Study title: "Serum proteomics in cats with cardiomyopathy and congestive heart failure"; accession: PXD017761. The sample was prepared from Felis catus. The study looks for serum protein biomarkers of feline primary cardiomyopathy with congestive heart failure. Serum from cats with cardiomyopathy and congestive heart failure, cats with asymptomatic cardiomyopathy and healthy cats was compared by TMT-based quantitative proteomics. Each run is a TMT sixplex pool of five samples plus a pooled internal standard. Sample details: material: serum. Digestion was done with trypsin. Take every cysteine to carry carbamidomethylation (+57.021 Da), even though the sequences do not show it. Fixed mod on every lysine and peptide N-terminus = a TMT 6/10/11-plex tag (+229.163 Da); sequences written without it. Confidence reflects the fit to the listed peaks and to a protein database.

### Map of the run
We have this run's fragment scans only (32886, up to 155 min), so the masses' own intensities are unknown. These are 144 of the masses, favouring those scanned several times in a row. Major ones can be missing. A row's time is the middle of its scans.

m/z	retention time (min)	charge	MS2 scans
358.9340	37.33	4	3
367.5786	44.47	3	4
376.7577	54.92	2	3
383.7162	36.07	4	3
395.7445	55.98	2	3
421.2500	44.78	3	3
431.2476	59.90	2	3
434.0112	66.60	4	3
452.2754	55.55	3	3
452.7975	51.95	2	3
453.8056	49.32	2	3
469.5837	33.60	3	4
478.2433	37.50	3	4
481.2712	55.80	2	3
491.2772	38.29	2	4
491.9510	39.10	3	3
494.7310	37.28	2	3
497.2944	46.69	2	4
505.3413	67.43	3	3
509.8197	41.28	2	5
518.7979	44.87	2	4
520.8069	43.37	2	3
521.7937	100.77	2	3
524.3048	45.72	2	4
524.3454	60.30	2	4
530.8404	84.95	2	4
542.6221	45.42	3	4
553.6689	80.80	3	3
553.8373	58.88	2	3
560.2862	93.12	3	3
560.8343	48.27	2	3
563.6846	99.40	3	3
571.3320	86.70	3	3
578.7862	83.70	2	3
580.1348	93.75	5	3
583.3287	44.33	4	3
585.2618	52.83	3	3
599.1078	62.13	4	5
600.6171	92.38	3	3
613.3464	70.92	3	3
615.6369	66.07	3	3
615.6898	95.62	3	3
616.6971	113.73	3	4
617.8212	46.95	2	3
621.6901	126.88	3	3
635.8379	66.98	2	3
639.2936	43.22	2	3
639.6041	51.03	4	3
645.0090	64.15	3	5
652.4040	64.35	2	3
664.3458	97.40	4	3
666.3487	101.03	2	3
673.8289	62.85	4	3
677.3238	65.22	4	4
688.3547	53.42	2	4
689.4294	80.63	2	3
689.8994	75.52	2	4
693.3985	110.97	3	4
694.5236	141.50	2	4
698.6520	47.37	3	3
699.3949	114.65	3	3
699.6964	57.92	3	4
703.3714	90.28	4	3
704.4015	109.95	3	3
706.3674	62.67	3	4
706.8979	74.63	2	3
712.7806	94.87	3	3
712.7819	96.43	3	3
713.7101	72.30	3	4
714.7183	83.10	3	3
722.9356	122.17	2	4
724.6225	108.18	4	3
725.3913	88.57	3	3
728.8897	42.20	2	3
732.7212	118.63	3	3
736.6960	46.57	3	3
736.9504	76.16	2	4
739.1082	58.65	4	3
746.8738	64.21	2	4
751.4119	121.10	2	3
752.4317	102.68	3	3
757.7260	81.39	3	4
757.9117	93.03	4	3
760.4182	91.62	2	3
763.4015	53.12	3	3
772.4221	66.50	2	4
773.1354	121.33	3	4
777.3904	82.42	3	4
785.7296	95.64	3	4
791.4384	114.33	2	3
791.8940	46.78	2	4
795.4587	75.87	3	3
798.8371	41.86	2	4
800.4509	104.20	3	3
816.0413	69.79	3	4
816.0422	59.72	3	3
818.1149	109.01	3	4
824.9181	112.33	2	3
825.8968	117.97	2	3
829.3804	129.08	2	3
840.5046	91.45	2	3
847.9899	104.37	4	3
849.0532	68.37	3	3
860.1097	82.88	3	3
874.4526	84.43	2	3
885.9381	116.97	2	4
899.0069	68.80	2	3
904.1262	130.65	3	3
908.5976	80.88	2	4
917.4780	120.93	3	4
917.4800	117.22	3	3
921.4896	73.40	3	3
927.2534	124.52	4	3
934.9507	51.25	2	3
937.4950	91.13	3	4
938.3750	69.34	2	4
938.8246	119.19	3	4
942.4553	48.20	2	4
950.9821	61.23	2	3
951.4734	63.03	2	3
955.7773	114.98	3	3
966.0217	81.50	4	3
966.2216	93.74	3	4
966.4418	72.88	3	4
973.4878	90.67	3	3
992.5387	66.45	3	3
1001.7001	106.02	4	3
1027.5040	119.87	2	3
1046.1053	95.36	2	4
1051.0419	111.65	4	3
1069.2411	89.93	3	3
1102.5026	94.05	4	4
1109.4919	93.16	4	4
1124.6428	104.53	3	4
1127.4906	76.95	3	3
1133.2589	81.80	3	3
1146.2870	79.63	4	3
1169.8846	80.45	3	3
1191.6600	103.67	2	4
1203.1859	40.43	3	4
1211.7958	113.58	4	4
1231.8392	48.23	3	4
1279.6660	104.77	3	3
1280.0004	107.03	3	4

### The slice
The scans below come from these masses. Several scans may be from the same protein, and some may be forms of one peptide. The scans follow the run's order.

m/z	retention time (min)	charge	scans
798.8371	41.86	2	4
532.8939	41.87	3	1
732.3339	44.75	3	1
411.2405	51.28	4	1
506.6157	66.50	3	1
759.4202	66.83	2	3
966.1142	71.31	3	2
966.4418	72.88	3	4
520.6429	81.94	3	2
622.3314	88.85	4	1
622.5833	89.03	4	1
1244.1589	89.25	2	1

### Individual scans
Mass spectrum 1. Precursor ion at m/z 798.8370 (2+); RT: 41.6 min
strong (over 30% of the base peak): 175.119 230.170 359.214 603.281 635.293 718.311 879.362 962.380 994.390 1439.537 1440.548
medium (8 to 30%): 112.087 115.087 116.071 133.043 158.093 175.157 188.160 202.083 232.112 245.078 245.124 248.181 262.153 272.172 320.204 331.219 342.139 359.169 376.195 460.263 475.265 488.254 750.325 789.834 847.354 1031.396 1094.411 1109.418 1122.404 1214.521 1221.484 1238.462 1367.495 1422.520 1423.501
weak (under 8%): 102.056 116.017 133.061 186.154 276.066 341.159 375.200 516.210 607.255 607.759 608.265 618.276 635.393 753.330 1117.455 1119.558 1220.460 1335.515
Peak identities: 175.12 (y1) | 262.15 (y2) | 376.20 (y3) | 475.27 (y4) | 635.29 (y5) | 750.33 (y6) | 879.36 (y7) | 994.39 (y8) | 1109.42 (y9) | 1238.46 (y10) | 359.21 (b1) | 488.25 (b2) | 603.28 (b3) | 718.31 (b4) | 847.35 (b5) | 962.38 (b6) | 1122.40 (b7) | 1221.48 (b8) | 1335.52 (b9) | 158.09 (y1-NH3) | 245.12 (y2-NH3) | 359.17 (y3-NH3) | 618.28 (y5-NH3) | 1220.46 (y10-H2O) | 331.22 (a1) | 460.26 (a2) | 1094.41 (a7) | 789.83 (p-H2O^2) | 202.08 (internal NS) | 245.08 (internal ED) | 276.07 (internal DC) | 102.06 (Imm-E) | 112.09 (Imm-R-NH3) | 133.04 (Imm-C(cam)) | 230.17 (intact tag)
First choice: EEDDEDCVNSR
Reliability: firm, 99%

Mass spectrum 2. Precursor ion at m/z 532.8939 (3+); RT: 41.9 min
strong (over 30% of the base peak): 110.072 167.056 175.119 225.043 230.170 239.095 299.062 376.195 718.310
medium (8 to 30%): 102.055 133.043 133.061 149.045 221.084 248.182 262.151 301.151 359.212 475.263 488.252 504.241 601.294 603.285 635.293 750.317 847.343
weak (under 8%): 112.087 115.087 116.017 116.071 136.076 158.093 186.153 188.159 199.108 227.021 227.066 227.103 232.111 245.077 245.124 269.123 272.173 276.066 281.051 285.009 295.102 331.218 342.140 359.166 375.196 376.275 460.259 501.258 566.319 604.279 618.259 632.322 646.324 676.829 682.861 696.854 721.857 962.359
The same neutral mass as scan 1, in a different charge state and at about the same time. The peaks in common include that scan's b4, b5, y1, y2, y3, y4, y5 and y6.
Peak identities: 175.12 (y1) | 262.15 (y2) | 376.20 (y3) | 475.26 (y4) | 635.29 (y5) | 750.32 (y6) | 359.21 (b1) | 488.25 (b2) | 603.29 (b3) | 718.31 (b4) | 847.34 (b5) | 158.09 (y1-NH3) | 245.12 (y2-NH3) | 359.17 (y3-NH3) | 618.26 (y5-NH3) | 331.22 (a1) | 460.26 (a2) | 301.15 (internal VNS) | 102.06 (Imm-E) | 112.09 (Imm-R-NH3) | 133.04 (Imm-C(cam)) | 230.17 (intact tag)
First choice: EEDDEDCVNSR
Reliability: firm, 99%

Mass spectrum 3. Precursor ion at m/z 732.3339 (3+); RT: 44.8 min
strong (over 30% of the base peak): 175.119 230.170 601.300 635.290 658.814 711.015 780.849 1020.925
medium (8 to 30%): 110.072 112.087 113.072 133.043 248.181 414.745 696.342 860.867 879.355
Against scan 1, this peptide measures about 598.32 Da heavier. Shared peaks include that scan's y1, y5 and y7.
Peak identities: 175.12 (y1) | 635.29 (y5) | 879.36 (y7) | 414.75 (b5^2) | 601.30 (b8^2) | 658.81 (b9^2) | 780.85 (b11^2) | 860.87 (b12^2) | 112.09 (Imm-R-NH3) | 133.04 (Imm-C(cam)) | 230.17 (intact tag)
First choice: SLNQREEDDEDCVNSR
Reliability: good, 90%

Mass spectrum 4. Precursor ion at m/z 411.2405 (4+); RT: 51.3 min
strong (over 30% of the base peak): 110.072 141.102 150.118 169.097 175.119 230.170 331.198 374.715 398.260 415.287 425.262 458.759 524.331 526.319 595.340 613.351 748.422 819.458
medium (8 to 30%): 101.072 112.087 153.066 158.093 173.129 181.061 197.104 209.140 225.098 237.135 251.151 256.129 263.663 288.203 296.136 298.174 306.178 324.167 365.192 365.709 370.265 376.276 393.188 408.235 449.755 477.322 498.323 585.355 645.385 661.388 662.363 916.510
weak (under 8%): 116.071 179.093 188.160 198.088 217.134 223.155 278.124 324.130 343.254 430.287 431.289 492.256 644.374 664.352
Peak identities: 175.12 (y1) | 288.20 (y2) | 425.26 (y3) | 524.33 (y4) | 661.39 (y5) | 331.20 (y5^2) | 748.42 (y6) | 374.72 (y6^2) | 819.46 (y7) | 916.51 (y8) | 458.76 (y8^2) | 306.18 (y8^3) | 398.26 (b2) | 526.32 (b3) | 613.35 (b4) | 158.09 (y1-NH3) | 408.24 (y3-NH3) | 365.71 (y6-H2O^2) | 449.76 (y8-H2O^2) | 595.34 (b4-H2O) | 370.27 (a2) | 498.32 (a3) | 585.36 (a4) | 141.10 (internal PA-CO) | 169.10 (internal PA) | 197.10 (internal SH-CO) | 209.14 (internal HV-CO) | 223.16 (internal HL-CO) | 225.10 (internal SH) | 237.14 (internal HV) | 251.15 (internal HL) | 256.13 (internal PAS) | 278.12 (internal ASH-H2O) | 296.14 (internal ASH) | 298.17 (internal SLP) | 324.17 (internal SHV) | 393.19 (internal PASH) | 492.26 (internal PASHV) | 101.07 (Imm-Q) | 110.07 (Imm-H) | 112.09 (Imm-R-NH3) | 230.17 (intact tag)
First choice: PAQSLPASHVHLR
Reliability: firm, 99%

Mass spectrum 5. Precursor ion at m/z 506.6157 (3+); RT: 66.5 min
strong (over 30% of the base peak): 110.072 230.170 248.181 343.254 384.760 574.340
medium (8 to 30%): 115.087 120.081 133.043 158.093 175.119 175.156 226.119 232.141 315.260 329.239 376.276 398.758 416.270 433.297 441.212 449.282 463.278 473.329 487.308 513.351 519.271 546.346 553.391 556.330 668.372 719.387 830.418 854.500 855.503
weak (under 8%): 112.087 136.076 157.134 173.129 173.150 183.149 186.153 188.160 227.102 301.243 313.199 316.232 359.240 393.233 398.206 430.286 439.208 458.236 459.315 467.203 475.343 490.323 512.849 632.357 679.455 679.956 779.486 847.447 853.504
Peak identities: 175.12 (y1) | 359.24 (y3) | 519.27 (y4) | 632.36 (y5) | 719.39 (y6) | 847.45 (y7) | 329.24 (b1) | 416.27 (b2) | 487.31 (b3) | 574.34 (b4) | 158.09 (y1-NH3) | 830.42 (y7-NH3) | 556.33 (b4-H2O) | 301.24 (a1) | 459.32 (a3) | 546.35 (a4) | 112.09 (Imm-R-NH3) | 133.04 (Imm-C(cam)) | 230.17 (intact tag)
First choice: VSASPQSLCALR
Reliability: firm, 99%

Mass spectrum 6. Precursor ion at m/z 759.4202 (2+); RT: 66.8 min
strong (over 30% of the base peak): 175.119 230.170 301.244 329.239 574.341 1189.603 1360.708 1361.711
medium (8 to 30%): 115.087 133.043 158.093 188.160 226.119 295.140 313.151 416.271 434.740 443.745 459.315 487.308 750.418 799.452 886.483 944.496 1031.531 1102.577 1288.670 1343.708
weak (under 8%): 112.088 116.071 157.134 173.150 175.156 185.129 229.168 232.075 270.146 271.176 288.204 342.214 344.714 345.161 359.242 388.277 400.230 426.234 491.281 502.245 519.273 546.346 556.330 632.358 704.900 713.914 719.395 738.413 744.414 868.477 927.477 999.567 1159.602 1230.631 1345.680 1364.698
Same neutral mass as scan 5, at another charge and at about the same time. Shared peaks include scan 5's b2, b3, b4, y1, y3, y4, y5 and y6.
Peak identities: 175.12 (y1) | 288.20 (y2) | 359.24 (y3) | 519.27 (y4) | 632.36 (y5) | 719.40 (y6) | 944.50 (y8) | 1031.53 (y9) | 1102.58 (y10) | 1189.60 (y11) | 329.24 (b1) | 416.27 (b2) | 487.31 (b3) | 574.34 (b4) | 799.45 (b6) | 886.48 (b7) | 999.57 (b8) | 1159.60 (b9) | 1230.63 (b10) | 1343.71 (b11) | 158.09 (y1-NH3) | 271.18 (y2-NH3) | 342.21 (y3-NH3) | 502.25 (y4-NH3) | 927.48 (y8-NH3) | 556.33 (b4-H2O) | 868.48 (b7-H2O) | 301.24 (a1) | 388.28 (a2) | 459.32 (a3) | 546.35 (a4) | 750.42 (p-H2O^2) | 157.13 (internal AL-CO) | 185.13 (internal AL) | 226.12 (internal PQ) | 232.08 (internal CA) | 295.14 (internal SPQ-H2O) | 313.15 (internal SPQ) | 345.16 (internal LCA) | 426.23 (internal PQSL) | 112.09 (Imm-R-NH3) | 133.04 (Imm-C(cam)) | 230.17 (intact tag)
First choice: VSASPQSLCALR
Reliability: firm, 99%

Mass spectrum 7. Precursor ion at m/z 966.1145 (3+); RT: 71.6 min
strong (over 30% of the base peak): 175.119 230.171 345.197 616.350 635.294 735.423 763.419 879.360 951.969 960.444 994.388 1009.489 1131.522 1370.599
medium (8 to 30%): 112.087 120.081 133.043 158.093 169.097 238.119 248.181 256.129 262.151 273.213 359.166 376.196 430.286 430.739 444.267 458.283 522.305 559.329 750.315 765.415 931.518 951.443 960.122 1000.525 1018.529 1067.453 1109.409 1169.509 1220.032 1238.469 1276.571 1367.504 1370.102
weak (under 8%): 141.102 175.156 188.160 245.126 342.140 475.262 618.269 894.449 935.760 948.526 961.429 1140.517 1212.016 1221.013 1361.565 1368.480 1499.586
Compared with scan 3, this peptide measures about 701.34 Da heavier. Shared peaks include that scan's y1, y5 and y7. Moved by the same mass, divided by the ion's charge: scan 3's b5^2 to 765.42 (b12^2 here), b8^2 to 951.97 (b15^2 here), b9^2 to 1009.49 (b16^2 here), b11^2 to 1131.52 (b18^2 here).
Peak identities: 175.12 (y1) | 262.15 (y2) | 376.20 (y3) | 475.26 (y4) | 635.29 (y5) | 750.32 (y6) | 879.36 (y7) | 994.39 (y8) | 1109.41 (y9) | 1238.47 (y10) | 1367.50 (y11) | 1067.45 (y18^2) | 1169.51 (y20^2) | 1220.03 (y21^2) | 1276.57 (y22^2) | 345.20 (b1) | 458.28 (b2) | 559.33 (b3) | 616.35 (b4) | 763.42 (b5) | 931.52 (b7) | 1018.53 (b8) | 765.42 (b12^2) | 894.45 (b14^2) | 951.97 (b15^2) | 1009.49 (b16^2) | 1131.52 (b18^2) | 158.09 (y1-NH3) | 245.13 (y2-NH3) | 359.17 (y3-NH3) | 618.27 (y5-NH3) | 1000.53 (b8-H2O) | 430.29 (a2) | 735.42 (a5) | 960.12 (p-H2O^3) | 960.44 (p-NH3^3) | 141.10 (internal PA-CO) | 169.10 (internal PA) | 238.12 (internal PAS-H2O) | 256.13 (internal PAS) | 112.09 (Imm-R-NH3) | 120.08 (Imm-F) | 133.04 (Imm-C(cam)) | 230.17 (intact tag)
First choice: DLTGFPASLNQREEDDEDCVNSR
Reliability: firm, 99%

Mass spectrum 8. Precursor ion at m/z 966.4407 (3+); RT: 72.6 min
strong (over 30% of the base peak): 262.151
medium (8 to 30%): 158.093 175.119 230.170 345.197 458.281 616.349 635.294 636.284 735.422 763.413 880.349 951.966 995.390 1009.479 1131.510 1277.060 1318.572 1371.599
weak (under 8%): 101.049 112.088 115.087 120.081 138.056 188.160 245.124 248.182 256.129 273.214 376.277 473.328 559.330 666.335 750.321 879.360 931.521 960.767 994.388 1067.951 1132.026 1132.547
Relative to scan 7, this peptide measures about 0.98 Da heavier. The peaks in common include that scan's b4, b5, b7, b15^2, b16^2, b18^2, y1 and y2. Moved by the same mass, divided by the ion's charge: scan 7's y5 to 636.28, y7 to 880.35, y18^2 to 1067.95, y22^2 to 1277.06.
Peak identities: 175.12 (y1) | 262.15 (y2) | 636.28 (y5) | 880.35 (y7) | 995.39 (y8) | 1067.95 (y18^2) | 1277.06 (y22^2) | 345.20 (b1) | 458.28 (b2) | 559.33 (b3) | 616.35 (b4) | 763.41 (b5) | 931.52 (b7) | 951.97 (b15^2) | 1009.48 (b16^2) | 1131.51 (b18^2) | 1318.57 (b21^2) | 158.09 (y1-NH3) | 245.12 (y2-NH3) | 735.42 (a5) | 960.77 (p-NH3^3) | 256.13 (internal PAS) | 112.09 (Imm-R-NH3) | 120.08 (Imm-F) | 230.17 (intact tag)
First choice: DLTGFPASLNQREEDDEDCVN(deam)SR
Reliability: good, 90%

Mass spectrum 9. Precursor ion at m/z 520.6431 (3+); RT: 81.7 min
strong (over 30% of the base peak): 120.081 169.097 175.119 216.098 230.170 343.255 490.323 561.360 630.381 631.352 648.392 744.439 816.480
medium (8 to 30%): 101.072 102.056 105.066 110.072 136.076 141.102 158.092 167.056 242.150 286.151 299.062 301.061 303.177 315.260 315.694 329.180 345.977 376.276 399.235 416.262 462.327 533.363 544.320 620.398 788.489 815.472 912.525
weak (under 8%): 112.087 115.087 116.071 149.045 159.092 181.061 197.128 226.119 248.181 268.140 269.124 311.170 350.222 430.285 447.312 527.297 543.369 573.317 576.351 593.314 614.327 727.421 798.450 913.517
Peak identities: 175.12 (y1) | 303.18 (y2) | 416.26 (y3) | 544.32 (y4) | 631.35 (y5) | 744.44 (y6) | 815.47 (y7) | 912.53 (y8) | 343.26 (b1) | 490.32 (b2) | 561.36 (b3) | 648.39 (b4) | 816.48 (b6) | 158.09 (y1-NH3) | 286.15 (y2-NH3) | 399.24 (y3-NH3) | 527.30 (y4-NH3) | 614.33 (y5-NH3) | 798.45 (y7-NH3) | 630.38 (b4-H2O) | 315.26 (a1) | 462.33 (a2) | 533.36 (a3) | 620.40 (a4) | 788.49 (a6) | 141.10 (internal PA-CO) | 169.10 (internal PA) | 216.10 (internal SQ) | 242.15 (internal QL) | 311.17 (internal ISQ-H2O) | 329.18 (internal ISQ) | 101.07 (Imm-Q) | 112.09 (Imm-R-NH3) | 120.08 (Imm-F) | 230.17 (intact tag)
First choice: LFASPAISQLQR
Reliability: firm, 99%

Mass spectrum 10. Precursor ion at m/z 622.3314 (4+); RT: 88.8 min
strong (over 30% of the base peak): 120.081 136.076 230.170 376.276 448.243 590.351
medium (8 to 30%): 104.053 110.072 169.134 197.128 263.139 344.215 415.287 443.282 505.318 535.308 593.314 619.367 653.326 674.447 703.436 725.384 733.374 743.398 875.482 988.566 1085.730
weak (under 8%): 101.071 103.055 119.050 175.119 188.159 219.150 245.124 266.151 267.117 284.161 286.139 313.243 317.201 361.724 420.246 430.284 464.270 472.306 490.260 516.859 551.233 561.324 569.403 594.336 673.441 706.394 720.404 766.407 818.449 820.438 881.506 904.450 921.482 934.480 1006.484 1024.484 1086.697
Peak identities: 376.28 (y1) | 505.32 (y2) | 619.37 (y3) | 720.40 (y4) | 921.48 (y6) | 344.22 (b1) | 443.28 (b2) | 590.35 (b3) | 703.44 (b4) | 875.48 (b6) | 988.57 (b7) | 904.45 (y6-NH3) | 415.29 (a2) | 169.13 (internal PV-CO) | 197.13 (internal PV) | 266.15 (internal SPV-H2O) | 284.16 (internal SPV) | 286.14 (internal IN(deam)G) | 104.05 (Imm-M) | 120.08 (Imm-F) | 136.08 (Imm-Y) | 230.17 (intact tag)
First choice: NVFIN(deam)GIMYSPVSNTNEK
Reliability: firm, 98%

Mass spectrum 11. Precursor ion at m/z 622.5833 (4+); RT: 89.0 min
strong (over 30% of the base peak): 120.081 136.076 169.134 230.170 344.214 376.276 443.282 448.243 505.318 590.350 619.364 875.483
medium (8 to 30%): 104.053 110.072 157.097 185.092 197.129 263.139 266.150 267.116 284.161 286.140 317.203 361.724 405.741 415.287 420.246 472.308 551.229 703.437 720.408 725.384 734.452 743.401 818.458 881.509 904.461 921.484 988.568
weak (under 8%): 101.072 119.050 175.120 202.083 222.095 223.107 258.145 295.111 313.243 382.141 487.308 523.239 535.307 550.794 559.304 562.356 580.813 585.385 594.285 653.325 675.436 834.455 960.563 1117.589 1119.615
Peak identities: 376.28 (y1) | 505.32 (y2) | 619.36 (y3) | 720.41 (y4) | 834.46 (y5) | 921.48 (y6) | 1117.59 (y8) | 559.30 (y8^2) | 344.21 (b1) | 443.28 (b2) | 590.35 (b3) | 703.44 (b4) | 818.46 (b5) | 875.48 (b6) | 988.57 (b7) | 1119.62 (b8) | 487.31 (y2-H2O) | 904.46 (y6-NH3) | 550.79 (y8-NH3^2) | 415.29 (a2) | 562.36 (a3) | 675.44 (a4) | 157.10 (internal SP-CO) | 169.13 (internal PV-CO) | 185.09 (internal SP) | 197.13 (internal PV) | 202.08 (internal SN) | 266.15 (internal SPV-H2O) | 267.12 (internal MY-CO) | 284.16 (internal SPV) | 286.14 (internal IN(deam)G) | 295.11 (internal MY) | 382.14 (internal MYS) | 104.05 (Imm-M) | 120.08 (Imm-F) | 136.08 (Imm-Y) | 230.17 (intact tag)
First choice: NVFIN(deam)GIMYSPVSNTNEK selected as M+1
Reliability: good, 90%

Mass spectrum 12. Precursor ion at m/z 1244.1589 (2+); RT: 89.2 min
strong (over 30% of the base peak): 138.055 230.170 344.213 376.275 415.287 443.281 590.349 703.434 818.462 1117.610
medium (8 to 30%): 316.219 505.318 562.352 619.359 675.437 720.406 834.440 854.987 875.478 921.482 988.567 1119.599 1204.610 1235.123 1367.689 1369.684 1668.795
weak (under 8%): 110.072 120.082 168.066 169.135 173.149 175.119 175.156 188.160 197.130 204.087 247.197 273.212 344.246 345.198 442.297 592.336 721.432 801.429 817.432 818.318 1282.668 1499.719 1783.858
Peak identities: 376.28 (y1) | 505.32 (y2) | 619.36 (y3) | 720.41 (y4) | 834.44 (y5) | 921.48 (y6) | 1117.61 (y8) | 1367.69 (y10) | 1783.86 (y14) | 344.21 (b1) | 443.28 (b2) | 590.35 (b3) | 703.43 (b4) | 818.46 (b5) | 875.48 (b6) | 988.57 (b7) | 1119.60 (b8) | 1282.67 (b9) | 1369.68 (b10) | 817.43 (y5-NH3) | 801.43 (b5-NH3) | 316.22 (a1) | 415.29 (a2) | 562.35 (a3) | 675.44 (a4) | 1235.12 (p-NH3^2) | 169.14 (internal PV-CO) | 197.13 (internal PV) | 120.08 (Imm-F) | 230.17 (intact tag)
First choice: NVFIN(deam)GIMYSPVSNTNEK selected as M+1
Reliability: good, 90%

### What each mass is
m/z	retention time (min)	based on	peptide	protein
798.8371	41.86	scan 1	EEDDEDCVNSR	A2M
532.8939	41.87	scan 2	EEDDEDCVNSR	A2M
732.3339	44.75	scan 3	SLNQREEDDEDCVNSR	A2M
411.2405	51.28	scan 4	PAQSLPASHVHLR	A2M
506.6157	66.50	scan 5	VSASPQSLCALR	A2M
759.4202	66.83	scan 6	VSASPQSLCALR	A2M
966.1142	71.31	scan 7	DLTGFPASLNQREEDDEDCVNSR	A2M
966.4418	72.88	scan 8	DLTGFPASLNQREEDDEDCVN(deam)SR	A2M
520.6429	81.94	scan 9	LFASPAISQLQR	A2M
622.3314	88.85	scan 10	NVFIN(deam)GIMYSPVSNTNEK	A2M
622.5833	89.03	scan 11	NVFIN(deam)GIMYSPVSNTNEK selected as M+1	A2M
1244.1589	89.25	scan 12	NVFIN(deam)GIMYSPVSNTNEK selected as M+1	A2M

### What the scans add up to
- Scans 1, 2, 3, 4, 5, 6, 7, 8, 9, 10, 11 and 12: 7 peptides of Alpha-2-macroglobulin (A2M, A0ABI7YCN6). These scans cover residues 563-587, 615-655 and 694-705 of its 1464 residues.